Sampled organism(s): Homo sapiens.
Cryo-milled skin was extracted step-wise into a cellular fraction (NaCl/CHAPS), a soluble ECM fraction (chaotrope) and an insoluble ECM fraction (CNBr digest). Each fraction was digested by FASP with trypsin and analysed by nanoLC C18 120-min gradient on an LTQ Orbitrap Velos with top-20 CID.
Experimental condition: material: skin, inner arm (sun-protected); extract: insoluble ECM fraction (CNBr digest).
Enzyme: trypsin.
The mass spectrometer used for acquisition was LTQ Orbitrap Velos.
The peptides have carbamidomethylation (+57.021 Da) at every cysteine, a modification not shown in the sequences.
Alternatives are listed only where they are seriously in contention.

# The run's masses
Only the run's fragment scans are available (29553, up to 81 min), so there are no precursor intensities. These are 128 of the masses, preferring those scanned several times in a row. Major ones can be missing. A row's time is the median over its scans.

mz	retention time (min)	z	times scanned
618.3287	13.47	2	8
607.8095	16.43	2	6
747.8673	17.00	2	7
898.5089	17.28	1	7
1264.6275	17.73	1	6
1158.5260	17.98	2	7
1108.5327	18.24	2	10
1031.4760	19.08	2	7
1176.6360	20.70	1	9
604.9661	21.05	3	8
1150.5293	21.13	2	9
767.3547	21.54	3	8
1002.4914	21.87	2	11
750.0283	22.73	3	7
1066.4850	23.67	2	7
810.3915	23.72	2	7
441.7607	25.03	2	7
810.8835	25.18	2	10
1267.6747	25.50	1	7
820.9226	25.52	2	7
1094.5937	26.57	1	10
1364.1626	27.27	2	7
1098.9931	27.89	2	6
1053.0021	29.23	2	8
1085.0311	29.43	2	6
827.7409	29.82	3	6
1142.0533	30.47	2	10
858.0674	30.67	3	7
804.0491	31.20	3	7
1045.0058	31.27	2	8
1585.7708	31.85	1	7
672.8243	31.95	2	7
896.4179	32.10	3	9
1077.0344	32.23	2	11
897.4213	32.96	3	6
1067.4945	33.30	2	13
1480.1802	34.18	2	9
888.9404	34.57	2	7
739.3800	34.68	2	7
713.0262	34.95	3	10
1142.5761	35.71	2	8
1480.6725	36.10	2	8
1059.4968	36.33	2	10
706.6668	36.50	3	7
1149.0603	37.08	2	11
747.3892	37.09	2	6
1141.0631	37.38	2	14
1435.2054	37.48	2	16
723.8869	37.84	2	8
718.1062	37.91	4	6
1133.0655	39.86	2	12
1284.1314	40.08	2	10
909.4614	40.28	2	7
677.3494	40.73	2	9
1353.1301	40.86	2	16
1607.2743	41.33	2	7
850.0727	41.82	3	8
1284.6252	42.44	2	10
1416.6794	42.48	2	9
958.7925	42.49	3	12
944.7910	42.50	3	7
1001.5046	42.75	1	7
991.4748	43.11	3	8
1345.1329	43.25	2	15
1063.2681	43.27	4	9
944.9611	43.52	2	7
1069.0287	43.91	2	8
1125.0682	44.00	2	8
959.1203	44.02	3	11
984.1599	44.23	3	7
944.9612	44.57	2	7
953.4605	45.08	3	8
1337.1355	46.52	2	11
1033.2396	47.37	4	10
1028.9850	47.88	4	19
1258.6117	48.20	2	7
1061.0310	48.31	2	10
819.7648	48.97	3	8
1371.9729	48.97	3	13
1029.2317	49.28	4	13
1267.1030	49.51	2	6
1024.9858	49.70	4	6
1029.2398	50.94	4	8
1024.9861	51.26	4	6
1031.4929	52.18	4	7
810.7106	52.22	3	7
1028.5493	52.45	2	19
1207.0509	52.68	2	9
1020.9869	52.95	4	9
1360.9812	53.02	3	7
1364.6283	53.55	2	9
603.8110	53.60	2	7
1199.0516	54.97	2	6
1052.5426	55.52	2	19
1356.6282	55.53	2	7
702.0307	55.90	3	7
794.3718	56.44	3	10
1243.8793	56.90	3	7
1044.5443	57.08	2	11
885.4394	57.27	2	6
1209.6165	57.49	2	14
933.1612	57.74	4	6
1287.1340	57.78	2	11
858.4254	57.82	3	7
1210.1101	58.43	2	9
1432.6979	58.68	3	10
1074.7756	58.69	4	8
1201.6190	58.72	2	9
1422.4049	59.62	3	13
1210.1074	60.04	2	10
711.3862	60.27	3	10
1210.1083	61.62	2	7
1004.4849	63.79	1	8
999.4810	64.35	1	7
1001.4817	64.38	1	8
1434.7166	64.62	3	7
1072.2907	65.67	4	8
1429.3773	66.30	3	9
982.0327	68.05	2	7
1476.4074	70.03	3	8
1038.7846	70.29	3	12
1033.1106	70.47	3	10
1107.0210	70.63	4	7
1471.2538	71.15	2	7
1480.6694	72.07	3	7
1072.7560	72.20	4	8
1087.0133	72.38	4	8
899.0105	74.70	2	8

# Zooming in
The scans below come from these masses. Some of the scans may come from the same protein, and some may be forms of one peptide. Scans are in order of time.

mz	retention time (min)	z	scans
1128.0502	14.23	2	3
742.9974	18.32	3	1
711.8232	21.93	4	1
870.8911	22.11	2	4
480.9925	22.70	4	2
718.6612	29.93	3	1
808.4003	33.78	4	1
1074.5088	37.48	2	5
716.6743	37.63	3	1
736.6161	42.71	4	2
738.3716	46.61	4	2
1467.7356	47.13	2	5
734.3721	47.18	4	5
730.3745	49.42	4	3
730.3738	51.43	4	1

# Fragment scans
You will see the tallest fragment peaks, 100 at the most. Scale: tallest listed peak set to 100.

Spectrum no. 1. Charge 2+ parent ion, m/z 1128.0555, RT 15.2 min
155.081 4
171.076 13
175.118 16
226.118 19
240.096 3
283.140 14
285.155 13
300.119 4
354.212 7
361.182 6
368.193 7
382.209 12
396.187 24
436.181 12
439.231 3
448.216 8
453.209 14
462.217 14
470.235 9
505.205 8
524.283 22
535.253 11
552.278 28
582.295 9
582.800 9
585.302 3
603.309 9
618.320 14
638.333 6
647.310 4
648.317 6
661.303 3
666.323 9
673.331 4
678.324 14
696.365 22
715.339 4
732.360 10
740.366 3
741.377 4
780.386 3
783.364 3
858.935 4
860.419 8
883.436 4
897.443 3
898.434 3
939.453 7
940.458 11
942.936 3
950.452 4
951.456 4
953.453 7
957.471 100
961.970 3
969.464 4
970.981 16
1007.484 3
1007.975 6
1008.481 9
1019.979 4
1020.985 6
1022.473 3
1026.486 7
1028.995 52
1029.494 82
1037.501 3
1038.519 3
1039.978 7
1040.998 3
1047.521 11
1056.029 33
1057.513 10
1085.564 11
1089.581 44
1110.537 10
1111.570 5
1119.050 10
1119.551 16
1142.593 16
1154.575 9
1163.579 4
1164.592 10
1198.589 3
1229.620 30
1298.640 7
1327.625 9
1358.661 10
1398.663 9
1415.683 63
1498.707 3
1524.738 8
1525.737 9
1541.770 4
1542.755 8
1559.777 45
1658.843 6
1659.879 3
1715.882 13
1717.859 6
Rank 1: none found

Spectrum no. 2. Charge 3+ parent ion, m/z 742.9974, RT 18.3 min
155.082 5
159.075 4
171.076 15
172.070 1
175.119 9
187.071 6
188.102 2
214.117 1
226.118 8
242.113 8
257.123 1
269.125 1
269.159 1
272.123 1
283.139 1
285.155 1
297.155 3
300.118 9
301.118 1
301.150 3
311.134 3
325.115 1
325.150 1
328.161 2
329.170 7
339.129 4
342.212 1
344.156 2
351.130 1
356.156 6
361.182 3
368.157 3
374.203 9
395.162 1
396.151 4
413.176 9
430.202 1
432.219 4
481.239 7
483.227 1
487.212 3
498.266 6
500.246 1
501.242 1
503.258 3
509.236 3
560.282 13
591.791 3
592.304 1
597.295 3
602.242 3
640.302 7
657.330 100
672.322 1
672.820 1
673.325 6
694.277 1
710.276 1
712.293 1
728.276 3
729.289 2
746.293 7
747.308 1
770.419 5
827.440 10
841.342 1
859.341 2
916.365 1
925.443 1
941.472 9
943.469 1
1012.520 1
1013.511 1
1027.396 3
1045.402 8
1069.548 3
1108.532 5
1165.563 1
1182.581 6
Rank 1: GEDGKDGSP[Oxidation]GEP[Oxidation]GANGLPGAAGER [0.90]
Peaks accounted for: 155.082 = int. PG | 159.075 = a2 | 171.076 = int. P[Oxidation]G | 172.070 = int. NG | 175.119 = y1 | 187.071 = b2 | 226.118 = int. PGA | 242.113 = int. P[Oxidation]GA | 257.123 = int. GAAG | 285.155 = int. NGL | 297.155 = int. PGAA | 300.118 = int. P[Oxidation]GE | 301.150 = int. DGK | 329.170 = y7²⁺ | 344.156 = y3-NH3 | 356.156 = int. P[Oxidation]GAN | 361.182 = y3 | 413.176 = int. P[Oxidation]GANG | 432.219 = y4 | 487.212 = b5 | 503.258 = y5 | 560.282 = y6 | 591.791 = y13²⁺ | 602.242 = b6 | 640.302 = y7-NH3 | 657.330 = y7 | 728.276 = b8-H2O | 729.289 = b16²⁺ | 746.293 = b8 | 770.419 = y8 | 827.440 = y9 | 841.342 = b9-H2O | 859.341 = b9 | 916.365 = b10 | 941.472 = y10 | 1012.520 = y11 | 1027.396 = b11-H2O | 1045.402 = b11 | 1069.548 = y12 | 1165.563 = y13-NH3 | 1182.581 = y13

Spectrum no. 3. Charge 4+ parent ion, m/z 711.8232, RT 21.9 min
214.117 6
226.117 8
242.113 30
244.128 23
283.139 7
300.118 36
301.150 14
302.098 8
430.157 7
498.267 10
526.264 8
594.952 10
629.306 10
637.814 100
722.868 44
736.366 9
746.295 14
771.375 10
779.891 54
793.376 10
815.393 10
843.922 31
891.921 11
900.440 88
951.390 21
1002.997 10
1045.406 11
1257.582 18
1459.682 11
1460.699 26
Rank 1: GEDGKDGSP[Oxidation]GEP[Oxidation]GANGLP[Oxidation]GAAGERGAP[Oxidation]GFR [0.40] / none of these [0.60]
Peaks accounted for: 242.113 = int. P[Oxidation]GA | 244.128 = int. KD | 300.118 = int. P[Oxidation]GE | 301.150 = int. DGK | 302.098 = b3 | 526.264 = int. P[Oxidation]GANGL | 629.306 = y13-NH3²⁺ | 637.814 = y13²⁺ | 722.868 = y15²⁺ | 746.295 = b8 | 771.375 = y16-NH3²⁺ | 779.891 = y16²⁺ | 843.922 = y18²⁺ | 891.921 = y19-NH3²⁺ | 900.440 = y19²⁺ | 1045.406 = b11

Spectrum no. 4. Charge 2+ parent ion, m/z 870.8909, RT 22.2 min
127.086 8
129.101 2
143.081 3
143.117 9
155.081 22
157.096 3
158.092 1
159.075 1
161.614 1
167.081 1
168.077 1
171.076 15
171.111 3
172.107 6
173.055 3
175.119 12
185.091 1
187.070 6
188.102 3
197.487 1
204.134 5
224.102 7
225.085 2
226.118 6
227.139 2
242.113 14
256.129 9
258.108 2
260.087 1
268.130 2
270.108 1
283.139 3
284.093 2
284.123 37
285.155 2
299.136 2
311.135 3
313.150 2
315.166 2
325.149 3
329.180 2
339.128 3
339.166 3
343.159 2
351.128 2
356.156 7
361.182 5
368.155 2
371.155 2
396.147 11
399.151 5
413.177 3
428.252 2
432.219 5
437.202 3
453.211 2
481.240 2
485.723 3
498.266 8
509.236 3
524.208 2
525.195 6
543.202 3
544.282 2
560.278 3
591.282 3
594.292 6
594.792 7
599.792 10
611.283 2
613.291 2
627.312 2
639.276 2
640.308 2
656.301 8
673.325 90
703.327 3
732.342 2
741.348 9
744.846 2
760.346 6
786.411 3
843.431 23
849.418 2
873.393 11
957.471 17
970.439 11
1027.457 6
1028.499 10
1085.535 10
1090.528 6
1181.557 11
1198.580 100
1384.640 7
Relative to scan 2, this peptide measures about 486.20 Da lighter. The peaks in common include scan 2's y1, y3, y4 and y6. Shifted by that mass: scan 2's b8 to 260.087 (b3 here).
Rank 1: DGSPGEP[Oxidation]GANGLP[Oxidation]GAAGER [0.90]
Peaks accounted for: 127.086 = int. PG-CO | 143.081 = int. AA | 143.117 = int. GL-CO | 155.081 = int. PG | 157.096 = int. SP-CO | 158.092 = y1-NH3 | 159.075 = int. GE-CO | 167.081 = int. SP-H2O | 171.076 = int. P[Oxidation]G | 171.111 = int. GL | 173.055 = b2 | 175.119 = y1 | 185.091 = int. SP | 187.070 = int. GE | 224.102 = int. GSP-H2O | 227.139 = int. LP[Oxidation] | 242.113 = int. GSP | 258.108 = int. AGE | 260.087 = b3 | 284.123 = int. PGE | 285.155 = int. NGL | 299.136 = int. GSPG | 313.150 = int. P[Oxidation]GAA | 339.128 = b4-H2O | 356.156 = int. P[Oxidation]GAN | 361.182 = y3 | 371.155 = int. SPGE | 396.147 = b5-H2O | 413.177 = int. P[Oxidation]GANG | 432.219 = y4 | 525.195 = b6-H2O | 543.202 = b6 | 560.278 = y6 | 591.282 = y13-NH3²⁺ | 599.792 = y13²⁺ | 656.301 = y7-NH3 | 673.325 = y7 | 732.342 = y16-H2O²⁺ | 741.348 = y16²⁺ | 786.411 = y8 | 843.431 = y9 | 957.471 = y10 | 1028.499 = y11 | 1085.535 = y12 | 1181.557 = y13-NH3 | 1198.580 = y13 | 1384.640 = y15

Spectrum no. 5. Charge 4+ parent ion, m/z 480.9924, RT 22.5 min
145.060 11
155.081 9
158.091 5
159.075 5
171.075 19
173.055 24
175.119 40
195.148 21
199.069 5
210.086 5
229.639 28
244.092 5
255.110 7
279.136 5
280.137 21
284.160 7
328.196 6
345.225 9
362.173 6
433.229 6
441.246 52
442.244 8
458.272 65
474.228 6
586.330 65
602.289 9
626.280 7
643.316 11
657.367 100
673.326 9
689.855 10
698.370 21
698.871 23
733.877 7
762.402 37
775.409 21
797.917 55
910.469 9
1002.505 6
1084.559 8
Rank 1: GDAGAP[Oxidation]GERGPP[Oxidation]GLAGAP[Oxidation]GLR [0.25] / GDAGAPGERGP[Oxidation]P[Oxidation]GLAGAP[Oxidation]GLR [0.10] / none of these [0.65]
Fragments explained for the first candidate: 145.060 = a2 | 155.081 = int. GP | 158.091 = y1-NH3 | 171.075 = int. P[Oxidation]G | 173.055 = b2 | 175.119 = y1 | 229.639 = y4²⁺ | 244.092 = b3 | 284.160 = int. P[Oxidation]GL | 328.196 = y3-NH3 | 345.225 = y3 | 441.246 = y4-NH3 | 458.272 = y4 | 586.330 = y6 | 657.367 = y7 | 775.409 = y16²⁺

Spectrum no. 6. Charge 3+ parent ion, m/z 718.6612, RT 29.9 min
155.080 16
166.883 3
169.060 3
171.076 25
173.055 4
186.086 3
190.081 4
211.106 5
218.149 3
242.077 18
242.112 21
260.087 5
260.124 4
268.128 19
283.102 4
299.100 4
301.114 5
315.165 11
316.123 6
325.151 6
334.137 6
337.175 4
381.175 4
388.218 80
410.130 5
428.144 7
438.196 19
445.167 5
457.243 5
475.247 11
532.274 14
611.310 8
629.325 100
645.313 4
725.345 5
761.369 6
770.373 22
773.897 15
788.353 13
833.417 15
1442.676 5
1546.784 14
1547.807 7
Rank 1: GSDGQP[Oxidation]GPP[Oxidation]GPP[Oxidation]GTAGFPGSP[Oxidation]GAK [0.35] / none of these [0.65]
Peaks accounted for: 155.080 = int. GP | 171.076 = int. P[Oxidation]G | 173.055 = int. DG | 186.086 = int. GQ | 211.106 = int. PP[Oxidation] | 218.149 = y2 | 242.077 = b3-H2O | 242.112 = int. QP[Oxidation] | 260.087 = b3 | 268.128 = int. P[Oxidation]GP | 299.100 = b4-H2O | 301.114 = int. DGQ | 315.165 = y7²⁺ | 325.151 = int. GPP[Oxidation]G | 381.175 = int. P[Oxidation]GPP[Oxidation] | 388.218 = y4 | 428.144 = b5-NH3 | 438.196 = int. P[Oxidation]GPP[Oxidation]G | 445.167 = b5 | 457.243 = y5-H2O | 475.247 = y5 | 532.274 = y6 | 611.310 = y7-H2O | 629.325 = y7 | 761.369 = y17-H2O²⁺ | 770.373 = y17²⁺ | 833.417 = y9 | 1442.676 = y16

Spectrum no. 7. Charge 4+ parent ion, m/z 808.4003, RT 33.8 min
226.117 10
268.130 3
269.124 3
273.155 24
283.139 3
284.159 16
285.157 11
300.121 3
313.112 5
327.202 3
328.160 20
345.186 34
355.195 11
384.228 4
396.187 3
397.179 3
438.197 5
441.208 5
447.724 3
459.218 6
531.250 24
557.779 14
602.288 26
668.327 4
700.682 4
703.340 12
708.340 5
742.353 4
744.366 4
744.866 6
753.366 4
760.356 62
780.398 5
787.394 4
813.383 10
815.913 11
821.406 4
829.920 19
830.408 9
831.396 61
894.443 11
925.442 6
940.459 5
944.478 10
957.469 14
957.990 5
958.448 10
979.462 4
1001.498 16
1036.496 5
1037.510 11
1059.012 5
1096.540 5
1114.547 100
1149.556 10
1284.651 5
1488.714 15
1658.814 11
Rank 1: GESGKPGANGLSGERGPP[Oxidation]GPQGLP[Oxidation]GLAGTAGEP[Oxidation]GR [0.20] / GESGKP[Oxidation]GANGLSGERGPPGPQGLP[Oxidation]GLAGTAGEP[Oxidation]GR [0.10] / none of these [0.70]
Fragments explained for the first candidate: 226.117 = int. PQ | 268.130 = int. GPP[Oxidation] | 273.155 = int. SGK | 283.139 = int. GPQ | 284.159 = int. GLP[Oxidation] | 285.157 = int. NGL | 300.121 = int. GEP[Oxidation] | 313.112 = b4-H2O | 328.160 = y3-NH3 | 345.186 = y3 | 355.195 = int. P[Oxidation]GLA | 396.187 = int. P[Oxidation]GPQ | 397.179 = int. PGANG | 441.208 = b5-H2O | 459.218 = b5 | 531.250 = y5 | 557.779 = y12²⁺ | 602.288 = y6 | 703.340 = y7 | 742.353 = y8-H2O | 760.356 = y8 | 813.383 = y9-H2O | 831.396 = y9 | 944.478 = y10 | 1001.498 = y11 | 1059.012 = b23²⁺ | 1096.540 = y12-H2O | 1114.547 = y12 | 1284.651 = y14

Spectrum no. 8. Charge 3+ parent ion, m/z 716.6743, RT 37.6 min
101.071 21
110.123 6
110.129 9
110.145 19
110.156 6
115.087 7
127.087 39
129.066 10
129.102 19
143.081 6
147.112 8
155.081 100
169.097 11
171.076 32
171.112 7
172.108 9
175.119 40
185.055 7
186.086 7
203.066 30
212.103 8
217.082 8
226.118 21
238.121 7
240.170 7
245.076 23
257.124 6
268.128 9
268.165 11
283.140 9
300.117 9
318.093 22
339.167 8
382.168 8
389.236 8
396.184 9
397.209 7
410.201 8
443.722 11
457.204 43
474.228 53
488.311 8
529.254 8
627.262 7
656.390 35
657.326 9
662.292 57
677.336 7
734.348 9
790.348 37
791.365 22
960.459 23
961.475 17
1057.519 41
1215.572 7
Rank 1: GAAGPP[Oxidation]GPP[Oxidation]GAAGTPGLQGMP[Oxidation]GER [0.30] / none of these [0.70]
Peaks accounted for: 101.071 = a2 | 129.066 = b2 | 172.108 = a3 | 175.119 = y1 | 226.118 = int. AGP | 257.124 = b4 | 268.128 = int. GPP[Oxidation] | 268.165 = int. PGL | 300.117 = int. P[Oxidation]GE | 339.167 = int. AGPP[Oxidation] | 410.201 = int. PP[Oxidation]GAA | 457.204 = y4-NH3 | 474.228 = y4 | 529.254 = y10²⁺ | 662.292 = y6 | 734.348 = b9 | 790.348 = y7 | 791.365 = b10 | 960.459 = y9 | 1057.519 = y10 | 1215.572 = y12

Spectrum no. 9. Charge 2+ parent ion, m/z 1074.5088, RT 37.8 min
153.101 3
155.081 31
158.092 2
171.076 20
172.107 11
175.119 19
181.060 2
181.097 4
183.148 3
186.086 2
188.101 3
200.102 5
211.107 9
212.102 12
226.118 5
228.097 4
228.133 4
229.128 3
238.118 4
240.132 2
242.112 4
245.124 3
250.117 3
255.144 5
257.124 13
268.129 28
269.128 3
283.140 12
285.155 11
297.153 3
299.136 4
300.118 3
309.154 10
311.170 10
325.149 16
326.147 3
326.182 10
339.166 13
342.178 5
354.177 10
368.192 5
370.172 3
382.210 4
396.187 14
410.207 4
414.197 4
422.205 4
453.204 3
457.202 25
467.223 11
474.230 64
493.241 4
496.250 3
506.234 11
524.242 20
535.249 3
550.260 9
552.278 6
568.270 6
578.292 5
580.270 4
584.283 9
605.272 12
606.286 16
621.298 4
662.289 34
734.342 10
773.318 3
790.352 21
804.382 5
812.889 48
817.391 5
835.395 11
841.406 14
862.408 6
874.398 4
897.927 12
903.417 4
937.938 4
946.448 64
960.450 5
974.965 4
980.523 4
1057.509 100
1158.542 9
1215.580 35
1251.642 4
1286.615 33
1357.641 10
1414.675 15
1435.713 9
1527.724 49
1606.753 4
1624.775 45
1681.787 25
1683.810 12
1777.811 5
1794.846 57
Rank 1: GAAGPP[Oxidation]GPP[Oxidation]GAAGTPGLQGMP[Oxidation]GER [0.75] / none of these [0.25]
Peaks accounted for: 155.081 = int. GP | 158.092 = y1-NH3 | 171.076 = int. P[Oxidation]G | 172.107 = a3 | 175.119 = y1 | 186.086 = int. QG | 200.102 = b3 | 211.107 = int. PP[Oxidation] | 226.118 = int. AGP | 229.128 = a4 | 242.112 = int. P[Oxidation]GA | 257.124 = b4 | 268.129 = int. GPP[Oxidation] | 297.153 = int. AAGP | 300.118 = int. P[Oxidation]GE | 325.149 = int. GPP[Oxidation]G | 326.182 = a5 | 339.166 = int. AGPP[Oxidation] | 354.177 = b5 | 370.172 = int. P[Oxidation]GAAG | 457.202 = y4-NH3 | 467.223 = b6 | 474.230 = y4 | 496.250 = a7 | 506.234 = b7-H2O | 524.242 = b7 | 535.249 = int. PP[Oxidation]GPP[Oxidation]G | 584.283 = int. PGLQGM | 605.272 = y5 | 621.298 = b8 | 662.289 = y6 | 734.342 = b9 | 773.318 = y7-NH3 | 790.352 = y7 | 804.382 = y17-NH3²⁺ | 812.889 = y17²⁺ | 841.406 = y18²⁺ | 862.408 = b11 | 897.927 = y19²⁺ | 937.938 = y20-NH3²⁺ | 946.448 = y20²⁺ | 960.450 = y9 | 974.965 = y21²⁺ | 1057.509 = y10 | 1158.542 = y11 | 1215.580 = y12 | 1286.615 = y13 | 1357.641 = y14 | 1414.675 = y15 | 1527.724 = y16 | 1606.753 = y17-H2O | 1624.775 = y17 | 1681.787 = y18 | 1777.811 = y19-NH3 | 1794.846 = y19

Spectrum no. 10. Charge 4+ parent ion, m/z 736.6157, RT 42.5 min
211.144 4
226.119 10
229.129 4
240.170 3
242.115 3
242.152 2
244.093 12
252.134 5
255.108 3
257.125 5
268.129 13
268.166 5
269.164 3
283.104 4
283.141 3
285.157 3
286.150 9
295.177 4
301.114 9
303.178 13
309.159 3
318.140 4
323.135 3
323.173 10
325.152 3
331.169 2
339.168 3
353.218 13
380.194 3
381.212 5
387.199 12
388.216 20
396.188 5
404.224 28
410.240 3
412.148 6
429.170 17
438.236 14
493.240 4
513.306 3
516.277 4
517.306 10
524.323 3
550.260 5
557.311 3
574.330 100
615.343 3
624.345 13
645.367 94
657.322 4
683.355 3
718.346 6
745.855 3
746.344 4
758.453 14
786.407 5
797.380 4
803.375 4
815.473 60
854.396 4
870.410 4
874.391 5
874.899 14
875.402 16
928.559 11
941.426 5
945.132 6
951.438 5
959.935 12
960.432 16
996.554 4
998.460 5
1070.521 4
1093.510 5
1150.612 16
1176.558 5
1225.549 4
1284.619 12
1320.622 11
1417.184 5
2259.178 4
Rank 1: GDAGQP[Oxidation]GEKGSPGAQGPP[Oxidation]GAP[Oxidation]GPLGIAGITGAR [0.20] / GDAGQPGEKGSP[Oxidation]GAQGPP[Oxidation]GAP[Oxidation]GPLGIAGITGAR [0.15] / none of these [0.65]
Fragments explained for the first candidate: 211.144 = int. PL | 226.119 = int. PGA | 229.129 = y2-NH3 | 242.115 = int. QP[Oxidation] | 242.152 = int. GIA | 244.093 = b3 | 257.125 = int. AGQ | 268.129 = int. GPP[Oxidation] | 268.166 = int. GPL | 283.104 = b4-H2O | 283.141 = int. QGP | 286.150 = y3-NH3 | 301.114 = b4 | 303.178 = y3 | 325.152 = int. GPP[Oxidation]G | 339.168 = int. PP[Oxidation]GA | 381.212 = int. P[Oxidation]GPL | 387.199 = y4-NH3 | 396.188 = int. QGPP[Oxidation] | 404.224 = y4 | 412.148 = b5-NH3 | 429.170 = b5 | 438.236 = int. P[Oxidation]GPLG | 513.306 = y11²⁺ | 517.306 = y5 | 557.311 = y6-NH3 | 574.330 = y6 | 645.367 = y7 | 758.453 = y8 | 815.473 = y9 | 874.899 = b20²⁺ | 875.402 = b20²⁺ M+1 | 928.559 = y10 | 959.935 = b22²⁺ | 960.432 = b22²⁺ M+1 | 1093.510 = b25²⁺ | 1176.558 = b27-H2O²⁺ | 1225.549 = b14

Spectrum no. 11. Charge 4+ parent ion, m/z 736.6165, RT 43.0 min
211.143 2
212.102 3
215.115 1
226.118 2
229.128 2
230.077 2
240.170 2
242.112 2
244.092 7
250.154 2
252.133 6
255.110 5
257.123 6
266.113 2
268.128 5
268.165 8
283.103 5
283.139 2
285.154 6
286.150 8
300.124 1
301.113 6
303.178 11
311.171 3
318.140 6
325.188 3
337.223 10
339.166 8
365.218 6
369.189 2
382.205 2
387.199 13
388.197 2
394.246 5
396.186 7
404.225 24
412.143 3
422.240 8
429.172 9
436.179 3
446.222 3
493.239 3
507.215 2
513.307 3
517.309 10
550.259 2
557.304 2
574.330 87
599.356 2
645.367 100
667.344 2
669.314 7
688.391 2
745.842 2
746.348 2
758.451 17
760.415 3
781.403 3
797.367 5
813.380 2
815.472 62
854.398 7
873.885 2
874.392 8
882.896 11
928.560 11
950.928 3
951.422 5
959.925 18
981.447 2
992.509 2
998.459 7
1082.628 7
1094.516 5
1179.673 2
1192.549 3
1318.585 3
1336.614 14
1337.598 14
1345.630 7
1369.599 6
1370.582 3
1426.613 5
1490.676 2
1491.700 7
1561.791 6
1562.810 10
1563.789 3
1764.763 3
Rank 1: GDAGQP[Oxidation]GEKGSP[Oxidation]GAQGPP[Oxidation]GAPGPLGIAGITGAR [0.70] / none of these [0.30]
Peaks accounted for: 211.143 = int. PL | 226.118 = int. GAP | 229.128 = y2-NH3 | 242.112 = int. QP[Oxidation] | 244.092 = b3 | 250.154 = y5-H2O²⁺ | 252.133 = int. PGP | 257.123 = int. AGQ | 268.128 = int. GPP[Oxidation] | 268.165 = int. GPL | 283.103 = b4-H2O | 283.139 = int. QGP | 286.150 = y3-NH3 | 301.113 = b4 | 303.178 = y3 | 325.188 = int. GPLG | 339.166 = int. PP[Oxidation]GA | 365.218 = int. PGPL | 387.199 = y4-NH3 | 396.186 = int. QGPP[Oxidation] | 404.225 = y4 | 412.143 = b5-NH3 | 422.240 = int. PGPLG | 429.172 = b5 | 493.239 = int. PP[Oxidation]GAPG | 513.307 = y11²⁺ | 517.309 = y5 | 557.304 = y6-NH3 | 574.330 = y6 | 645.367 = y7 | 758.451 = y8 | 815.472 = y9 | 873.885 = b20-H2O²⁺ | 882.896 = b20²⁺ | 928.560 = y10 | 950.928 = b22-H2O²⁺ | 951.422 = b22-NH3²⁺ | 959.925 = b22²⁺ | 1082.628 = y12 | 1179.673 = y13 | 1369.599 = b15 | 1426.613 = b16 | 1764.763 = b20

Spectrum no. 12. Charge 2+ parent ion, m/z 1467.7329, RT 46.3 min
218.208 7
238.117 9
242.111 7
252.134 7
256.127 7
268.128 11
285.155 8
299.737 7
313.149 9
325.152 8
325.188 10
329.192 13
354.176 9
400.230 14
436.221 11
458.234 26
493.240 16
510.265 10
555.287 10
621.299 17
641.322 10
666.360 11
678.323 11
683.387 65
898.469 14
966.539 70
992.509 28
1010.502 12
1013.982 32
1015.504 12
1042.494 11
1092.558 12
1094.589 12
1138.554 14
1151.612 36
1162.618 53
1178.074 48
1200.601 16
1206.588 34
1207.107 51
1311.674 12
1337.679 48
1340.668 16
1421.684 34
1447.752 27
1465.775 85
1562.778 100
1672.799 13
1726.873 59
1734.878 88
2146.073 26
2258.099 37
Rank 1: GPTGPIGPP[Oxidation]GPAGQPGDKGEGGAP[Oxidation]GLP[Oxidation]GIAGPR [0.35] / none of these [0.65]
Peaks accounted for: 238.117 = b3-H2O | 242.111 = int. GAP[Oxidation] | 256.127 = b3 | 268.128 = int. GPP[Oxidation] | 285.155 = a4 | 313.149 = b4 | 325.152 = int. GPP[Oxidation]G | 325.188 = int. GPIG | 329.192 = y3 | 354.176 = int. PAGQ | 400.230 = y4 | 493.240 = int. PP[Oxidation]GPAG | 666.360 = y7-NH3 | 683.387 = y7 | 966.539 = y10 | 1015.504 = b12 | 1094.589 = y12 | 1151.612 = y13 | 1178.074 = y26²⁺ | 1200.601 = b14 | 1206.588 = y27²⁺ | 1311.674 = y29²⁺ | 1337.679 = y15 | 1447.752 = y16-H2O | 1465.775 = y16 | 1562.778 = y17-H2O | 1734.878 = y19 | 2258.099 = y25

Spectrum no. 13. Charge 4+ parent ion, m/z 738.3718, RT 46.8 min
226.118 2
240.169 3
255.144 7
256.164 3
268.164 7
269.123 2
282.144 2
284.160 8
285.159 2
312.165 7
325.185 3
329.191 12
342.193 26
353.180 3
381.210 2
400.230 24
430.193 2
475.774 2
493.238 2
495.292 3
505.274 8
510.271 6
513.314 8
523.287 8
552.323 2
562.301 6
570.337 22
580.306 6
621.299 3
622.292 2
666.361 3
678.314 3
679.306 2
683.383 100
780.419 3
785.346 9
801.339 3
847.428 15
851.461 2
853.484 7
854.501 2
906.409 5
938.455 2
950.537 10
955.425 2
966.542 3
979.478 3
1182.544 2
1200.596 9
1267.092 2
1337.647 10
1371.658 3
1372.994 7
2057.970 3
Rank 1: GPTGPIGPP[Oxidation]GPAGQP[Oxidation]GDKGEGGAP[Oxidation]GLP[Oxidation]GIAGPR [0.25] / GPTGPIGPP[Oxidation]GP[Oxidation]AGQP[Oxidation]GDKGEGGAPGLP[Oxidation]GIAGPR [0.10] / none of these [0.65]
Fragments explained for the first candidate: 226.118 = int. GPA | 255.144 = y2-NH3 | 268.164 = int. GPI | 284.160 = int. P[Oxidation]GL | 312.165 = y3-NH3 | 325.185 = int. GPIG | 329.191 = y3 | 342.193 = y7²⁺ | 353.180 = int. PTGP | 381.210 = int. IGPP[Oxidation] | 400.230 = y4 | 430.193 = int. DKGE | 493.238 = int. PP[Oxidation]GPAG | 495.292 = a6 | 505.274 = b6-H2O | 513.314 = y5 | 523.287 = b6 | 562.301 = b7-H2O | 570.337 = y6 | 580.306 = b7 | 666.361 = y7-NH3 | 683.383 = y7 | 847.428 = b10 | 853.484 = y9 | 966.542 = y10 | 1182.544 = b27-NH3²⁺ | 1200.596 = b14

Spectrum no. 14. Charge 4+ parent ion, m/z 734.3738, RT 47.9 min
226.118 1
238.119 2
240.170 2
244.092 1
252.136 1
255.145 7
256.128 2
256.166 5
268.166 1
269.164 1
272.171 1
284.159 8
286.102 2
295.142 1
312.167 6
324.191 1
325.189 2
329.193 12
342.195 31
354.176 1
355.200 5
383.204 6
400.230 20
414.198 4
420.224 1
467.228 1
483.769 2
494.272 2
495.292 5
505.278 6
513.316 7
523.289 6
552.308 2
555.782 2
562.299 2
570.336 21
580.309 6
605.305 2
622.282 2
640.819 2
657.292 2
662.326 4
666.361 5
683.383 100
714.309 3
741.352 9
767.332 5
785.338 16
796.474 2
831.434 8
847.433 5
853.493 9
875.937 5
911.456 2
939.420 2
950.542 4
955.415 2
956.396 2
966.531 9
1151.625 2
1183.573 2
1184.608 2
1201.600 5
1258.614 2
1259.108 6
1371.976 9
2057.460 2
Rank 1: GPTGPIGPPGPAGQP[Oxidation]GDKGEGGAP[Oxidation]GLP[Oxidation]GIAGPR [0.30] / none of these [0.70]
Peaks accounted for: 226.118 = int. GPA | 238.119 = b3-H2O | 244.092 = int. GEG | 252.136 = int. GPP | 255.145 = y2-NH3 | 256.128 = b3 | 268.166 = int. GPI | 272.171 = y2 | 284.159 = int. P[Oxidation]GL | 286.102 = int. P[Oxidation]GD | 295.142 = b4-H2O | 312.167 = y3-NH3 | 325.189 = int. GPIG | 329.193 = y3 | 342.195 = y7²⁺ | 354.176 = int. PAGQ | 355.200 = int. AP[Oxidation]GL | 383.204 = y4-NH3 | 400.230 = y4 | 414.198 = int. P[Oxidation]GDK | 420.224 = int. PPGPA | 467.228 = int. PAGQP[Oxidation] | 483.769 = y10²⁺ | 495.292 = a6 | 505.278 = b6-H2O | 513.316 = y5 | 523.289 = b6 | 562.299 = b7-H2O | 570.336 = y6 | 580.309 = b7 | 666.361 = y7-NH3 | 683.383 = y7 | 796.474 = y8 | 831.434 = b10 | 853.493 = y9 | 875.937 = y19²⁺ | 966.531 = y10 | 1151.625 = y13 | 1184.608 = b14 | 1259.108 = b29-H2O²⁺

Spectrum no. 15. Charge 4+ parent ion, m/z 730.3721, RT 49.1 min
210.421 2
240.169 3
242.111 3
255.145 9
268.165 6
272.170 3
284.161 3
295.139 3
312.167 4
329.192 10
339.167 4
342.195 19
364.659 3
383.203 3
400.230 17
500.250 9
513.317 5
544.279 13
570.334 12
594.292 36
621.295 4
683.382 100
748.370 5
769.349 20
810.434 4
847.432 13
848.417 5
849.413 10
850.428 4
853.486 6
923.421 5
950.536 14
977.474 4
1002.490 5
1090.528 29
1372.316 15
Rank 1: GPTGPIGPP[Oxidation]GPAGQPGDKGEGGAPGLP[Oxidation]GIAGPR [0.25] / GPTGPIGPPGPAGQP[Oxidation]GDKGEGGAPGLP[Oxidation]GIAGPR [0.10] / none of these [0.65]
Fragments explained for the first candidate: 255.145 = y2-NH3 | 268.165 = int. GPI | 272.170 = y2 | 284.161 = int. GLP[Oxidation] | 295.139 = b4-H2O | 312.167 = y3-NH3 | 329.192 = y3 | 339.167 = int. P[Oxidation]GPA | 342.195 = y7²⁺ | 383.203 = y4-NH3 | 400.230 = y4 | 513.317 = y5 | 570.334 = y6 | 683.382 = y7 | 847.432 = b10 | 853.486 = y9 | 950.536 = y10

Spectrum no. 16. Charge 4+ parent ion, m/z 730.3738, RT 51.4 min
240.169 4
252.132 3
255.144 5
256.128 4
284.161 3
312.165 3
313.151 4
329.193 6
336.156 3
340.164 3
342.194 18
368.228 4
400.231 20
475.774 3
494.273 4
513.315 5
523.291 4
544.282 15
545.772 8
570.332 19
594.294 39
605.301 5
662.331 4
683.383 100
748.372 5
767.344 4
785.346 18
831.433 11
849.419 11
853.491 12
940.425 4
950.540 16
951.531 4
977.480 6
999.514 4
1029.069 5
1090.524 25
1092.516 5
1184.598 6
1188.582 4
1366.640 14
Rank 1: GPTGPIGPPGPAGQP[Oxidation]GDKGEGGAPGLP[Oxidation]GIAGPR [0.30] / none of these [0.70]
Peaks accounted for: 252.132 = int. GPP | 255.144 = y2-NH3 | 256.128 = b3 | 284.161 = int. GLP[Oxidation] | 312.165 = y3-NH3 | 313.151 = b4 | 329.193 = y3 | 342.194 = y7²⁺ | 400.231 = y4 | 475.774 = y10²⁺ | 513.315 = y5 | 523.291 = b6 | 570.332 = y6 | 683.383 = y7 | 831.433 = b10 | 853.491 = y9 | 950.540 = y10 | 999.514 = b12 | 1184.598 = b14

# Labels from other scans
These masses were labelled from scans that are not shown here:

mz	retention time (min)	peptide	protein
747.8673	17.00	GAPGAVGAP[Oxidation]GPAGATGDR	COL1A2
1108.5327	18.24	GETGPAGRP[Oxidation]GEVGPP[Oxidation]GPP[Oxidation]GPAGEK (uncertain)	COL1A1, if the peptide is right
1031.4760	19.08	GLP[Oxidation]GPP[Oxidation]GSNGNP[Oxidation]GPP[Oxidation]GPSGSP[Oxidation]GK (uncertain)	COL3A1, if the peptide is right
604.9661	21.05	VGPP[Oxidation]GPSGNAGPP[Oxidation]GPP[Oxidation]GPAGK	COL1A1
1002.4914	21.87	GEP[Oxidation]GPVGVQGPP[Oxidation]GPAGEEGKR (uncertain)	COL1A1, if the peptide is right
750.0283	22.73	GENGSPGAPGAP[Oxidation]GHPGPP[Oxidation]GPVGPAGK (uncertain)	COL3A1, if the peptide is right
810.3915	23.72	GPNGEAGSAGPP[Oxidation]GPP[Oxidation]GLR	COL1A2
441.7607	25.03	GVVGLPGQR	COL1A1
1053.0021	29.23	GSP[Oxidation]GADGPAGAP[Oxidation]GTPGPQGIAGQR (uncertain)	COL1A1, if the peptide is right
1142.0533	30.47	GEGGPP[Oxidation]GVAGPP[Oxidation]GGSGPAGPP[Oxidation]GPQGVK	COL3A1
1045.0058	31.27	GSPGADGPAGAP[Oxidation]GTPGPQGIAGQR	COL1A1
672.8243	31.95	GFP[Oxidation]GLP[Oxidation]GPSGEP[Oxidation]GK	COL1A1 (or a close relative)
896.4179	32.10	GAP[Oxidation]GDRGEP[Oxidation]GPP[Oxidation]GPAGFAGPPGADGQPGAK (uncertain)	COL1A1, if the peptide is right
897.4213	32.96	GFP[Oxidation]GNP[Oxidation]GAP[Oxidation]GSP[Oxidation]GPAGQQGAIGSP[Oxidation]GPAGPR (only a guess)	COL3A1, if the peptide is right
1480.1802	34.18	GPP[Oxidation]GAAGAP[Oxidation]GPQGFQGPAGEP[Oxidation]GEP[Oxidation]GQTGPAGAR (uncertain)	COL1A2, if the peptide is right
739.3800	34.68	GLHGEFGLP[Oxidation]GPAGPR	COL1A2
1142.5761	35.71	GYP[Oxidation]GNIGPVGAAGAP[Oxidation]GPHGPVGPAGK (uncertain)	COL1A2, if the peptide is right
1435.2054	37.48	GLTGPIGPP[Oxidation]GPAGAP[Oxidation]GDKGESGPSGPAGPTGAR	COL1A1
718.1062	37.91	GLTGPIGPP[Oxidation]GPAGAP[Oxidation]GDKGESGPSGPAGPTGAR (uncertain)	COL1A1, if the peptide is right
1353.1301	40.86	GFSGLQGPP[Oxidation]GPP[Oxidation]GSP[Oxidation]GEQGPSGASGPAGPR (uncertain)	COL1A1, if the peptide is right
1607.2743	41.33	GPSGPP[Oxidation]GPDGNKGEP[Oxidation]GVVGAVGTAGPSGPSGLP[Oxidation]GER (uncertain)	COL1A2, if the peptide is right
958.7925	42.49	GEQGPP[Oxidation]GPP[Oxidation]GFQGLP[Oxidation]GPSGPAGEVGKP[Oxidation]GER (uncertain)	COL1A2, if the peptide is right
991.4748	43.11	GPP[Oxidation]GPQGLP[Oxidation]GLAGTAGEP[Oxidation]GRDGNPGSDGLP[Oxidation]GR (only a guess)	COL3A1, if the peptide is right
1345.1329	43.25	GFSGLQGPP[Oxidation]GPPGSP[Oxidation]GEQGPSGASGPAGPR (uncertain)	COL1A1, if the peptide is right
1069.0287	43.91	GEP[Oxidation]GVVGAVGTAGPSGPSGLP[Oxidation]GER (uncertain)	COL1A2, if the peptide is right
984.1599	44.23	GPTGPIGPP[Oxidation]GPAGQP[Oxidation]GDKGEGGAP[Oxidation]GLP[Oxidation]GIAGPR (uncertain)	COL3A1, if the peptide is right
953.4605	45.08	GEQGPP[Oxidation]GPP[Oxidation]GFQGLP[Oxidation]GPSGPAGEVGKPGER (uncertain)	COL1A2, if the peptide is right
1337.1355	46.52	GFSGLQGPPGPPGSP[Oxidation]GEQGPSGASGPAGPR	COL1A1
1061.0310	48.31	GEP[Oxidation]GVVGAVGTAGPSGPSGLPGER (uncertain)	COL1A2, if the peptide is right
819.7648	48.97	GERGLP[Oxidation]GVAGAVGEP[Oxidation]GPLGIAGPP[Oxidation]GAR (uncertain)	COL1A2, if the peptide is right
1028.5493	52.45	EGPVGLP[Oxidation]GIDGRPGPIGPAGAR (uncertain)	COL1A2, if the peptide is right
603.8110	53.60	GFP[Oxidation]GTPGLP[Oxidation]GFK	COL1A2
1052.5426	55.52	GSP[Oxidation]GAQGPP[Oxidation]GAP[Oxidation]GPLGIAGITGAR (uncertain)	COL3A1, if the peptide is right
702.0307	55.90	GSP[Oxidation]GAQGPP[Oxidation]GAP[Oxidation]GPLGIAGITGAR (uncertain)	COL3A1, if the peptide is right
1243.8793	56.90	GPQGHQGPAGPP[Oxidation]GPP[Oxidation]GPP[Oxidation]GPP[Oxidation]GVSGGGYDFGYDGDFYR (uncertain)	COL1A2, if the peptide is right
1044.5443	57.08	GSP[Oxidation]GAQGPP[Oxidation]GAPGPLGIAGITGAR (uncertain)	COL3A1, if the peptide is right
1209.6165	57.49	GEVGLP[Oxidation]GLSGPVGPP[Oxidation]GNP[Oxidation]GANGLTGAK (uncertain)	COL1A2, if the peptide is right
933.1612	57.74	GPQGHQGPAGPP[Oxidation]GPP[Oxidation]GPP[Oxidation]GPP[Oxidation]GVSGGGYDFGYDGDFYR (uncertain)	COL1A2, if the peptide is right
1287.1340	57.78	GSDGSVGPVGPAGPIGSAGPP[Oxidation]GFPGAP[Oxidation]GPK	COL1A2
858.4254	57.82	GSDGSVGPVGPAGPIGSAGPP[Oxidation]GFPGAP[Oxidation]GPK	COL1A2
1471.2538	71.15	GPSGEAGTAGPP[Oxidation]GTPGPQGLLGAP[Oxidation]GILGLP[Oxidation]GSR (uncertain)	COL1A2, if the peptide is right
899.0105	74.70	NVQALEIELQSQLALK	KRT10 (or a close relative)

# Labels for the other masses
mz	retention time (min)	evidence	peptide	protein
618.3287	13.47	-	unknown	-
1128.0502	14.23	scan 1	unknown	-
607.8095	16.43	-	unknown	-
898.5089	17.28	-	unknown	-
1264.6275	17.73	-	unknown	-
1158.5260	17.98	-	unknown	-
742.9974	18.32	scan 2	GEDGKDGSP[Oxidation]GEP[Oxidation]GANGLPGAAGER	COL3A1
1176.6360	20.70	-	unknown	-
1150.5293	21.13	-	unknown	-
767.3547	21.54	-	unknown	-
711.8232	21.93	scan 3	GEDGKDGSP[Oxidation]GEP[Oxidation]GANGLP[Oxidation]GAAGERGAP[Oxidation]GFR (only a guess)	COL3A1, if the peptide is right
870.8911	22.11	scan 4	DGSPGEP[Oxidation]GANGLP[Oxidation]GAAGER	COL3A1
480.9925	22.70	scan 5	GDAGAP[Oxidation]GERGPP[Oxidation]GLAGAP[Oxidation]GLR (only a guess)	COL3A1, if the peptide is right
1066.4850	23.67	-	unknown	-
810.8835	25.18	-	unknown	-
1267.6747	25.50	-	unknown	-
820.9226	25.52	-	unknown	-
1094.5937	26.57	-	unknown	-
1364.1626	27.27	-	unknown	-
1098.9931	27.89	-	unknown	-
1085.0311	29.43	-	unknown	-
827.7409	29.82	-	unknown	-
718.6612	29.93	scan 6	GSDGQP[Oxidation]GPP[Oxidation]GPP[Oxidation]GTAGFPGSP[Oxidation]GAK (only a guess)	COL3A1, if the peptide is right
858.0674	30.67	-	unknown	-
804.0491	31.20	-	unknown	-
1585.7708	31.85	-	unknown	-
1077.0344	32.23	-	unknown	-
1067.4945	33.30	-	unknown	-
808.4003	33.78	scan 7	GESGKPGANGLSGERGPP[Oxidation]GPQGLP[Oxidation]GLAGTAGEP[Oxidation]GR (only a guess)	COL3A1, if the peptide is right
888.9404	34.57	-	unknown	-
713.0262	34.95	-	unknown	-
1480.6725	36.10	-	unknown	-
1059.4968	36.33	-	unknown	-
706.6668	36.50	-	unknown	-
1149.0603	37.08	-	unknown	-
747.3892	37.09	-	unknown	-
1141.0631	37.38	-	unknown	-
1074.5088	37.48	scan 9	GAAGPP[Oxidation]GPP[Oxidation]GAAGTPGLQGMP[Oxidation]GER (uncertain)	COL3A1, if the peptide is right
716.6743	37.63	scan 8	GAAGPP[Oxidation]GPP[Oxidation]GAAGTPGLQGMP[Oxidation]GER (only a guess)	COL3A1, if the peptide is right
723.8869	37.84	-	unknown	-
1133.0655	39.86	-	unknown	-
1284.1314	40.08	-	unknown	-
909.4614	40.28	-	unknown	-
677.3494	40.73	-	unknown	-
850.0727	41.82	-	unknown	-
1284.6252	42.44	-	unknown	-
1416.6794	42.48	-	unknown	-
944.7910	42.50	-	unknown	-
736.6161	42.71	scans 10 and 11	GDAGQP[Oxidation]GEKGSP[Oxidation]GAQGPP[Oxidation]GAPGPLGIAGITGAR (uncertain)	COL3A1, if the peptide is right
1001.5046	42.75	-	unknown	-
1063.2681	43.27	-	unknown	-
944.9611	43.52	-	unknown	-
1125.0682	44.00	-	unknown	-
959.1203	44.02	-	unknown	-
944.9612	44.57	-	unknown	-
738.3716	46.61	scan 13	GPTGPIGPP[Oxidation]GPAGQP[Oxidation]GDKGEGGAP[Oxidation]GLP[Oxidation]GIAGPR (only a guess)	COL3A1, if the peptide is right
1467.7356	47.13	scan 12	GPTGPIGPP[Oxidation]GPAGQPGDKGEGGAP[Oxidation]GLP[Oxidation]GIAGPR (only a guess)	COL3A1, if the peptide is right
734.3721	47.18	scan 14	GPTGPIGPPGPAGQP[Oxidation]GDKGEGGAP[Oxidation]GLP[Oxidation]GIAGPR (only a guess)	COL3A1, if the peptide is right
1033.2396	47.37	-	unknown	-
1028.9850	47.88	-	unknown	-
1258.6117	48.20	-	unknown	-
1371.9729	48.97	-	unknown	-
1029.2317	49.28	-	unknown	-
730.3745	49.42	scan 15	GPTGPIGPP[Oxidation]GPAGQPGDKGEGGAPGLP[Oxidation]GIAGPR (only a guess)	COL3A1, if the peptide is right
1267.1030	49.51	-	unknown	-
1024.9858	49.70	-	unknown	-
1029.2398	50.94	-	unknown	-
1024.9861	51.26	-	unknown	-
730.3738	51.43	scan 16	GPTGPIGPPGPAGQP[Oxidation]GDKGEGGAPGLP[Oxidation]GIAGPR (only a guess)	COL3A1, if the peptide is right
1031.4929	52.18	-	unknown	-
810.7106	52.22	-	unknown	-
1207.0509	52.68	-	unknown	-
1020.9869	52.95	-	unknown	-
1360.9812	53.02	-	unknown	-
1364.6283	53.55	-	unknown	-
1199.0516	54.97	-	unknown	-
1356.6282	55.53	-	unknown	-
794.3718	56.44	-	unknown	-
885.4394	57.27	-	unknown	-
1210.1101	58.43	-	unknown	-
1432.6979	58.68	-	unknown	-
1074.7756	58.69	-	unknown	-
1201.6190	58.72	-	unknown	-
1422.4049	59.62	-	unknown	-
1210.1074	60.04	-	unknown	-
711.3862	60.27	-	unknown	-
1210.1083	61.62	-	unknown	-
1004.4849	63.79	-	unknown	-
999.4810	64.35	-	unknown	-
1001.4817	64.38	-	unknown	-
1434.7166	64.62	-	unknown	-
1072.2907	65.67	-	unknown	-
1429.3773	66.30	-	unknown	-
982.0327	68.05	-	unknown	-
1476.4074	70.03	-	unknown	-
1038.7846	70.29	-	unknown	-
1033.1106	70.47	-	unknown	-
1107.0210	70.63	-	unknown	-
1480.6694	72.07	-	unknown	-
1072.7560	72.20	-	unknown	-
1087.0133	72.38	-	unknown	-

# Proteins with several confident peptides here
- Scans 2 and 4: 2 peptides of Collagen alpha-1(III) chain (COL3A1, P02461). These scans cover residues 462-485 of its 1466 residues. Scans 3, 5, 6, 7, 8, 9, 10, 11, 12, 13, 14, 15 and 16 may belong here too.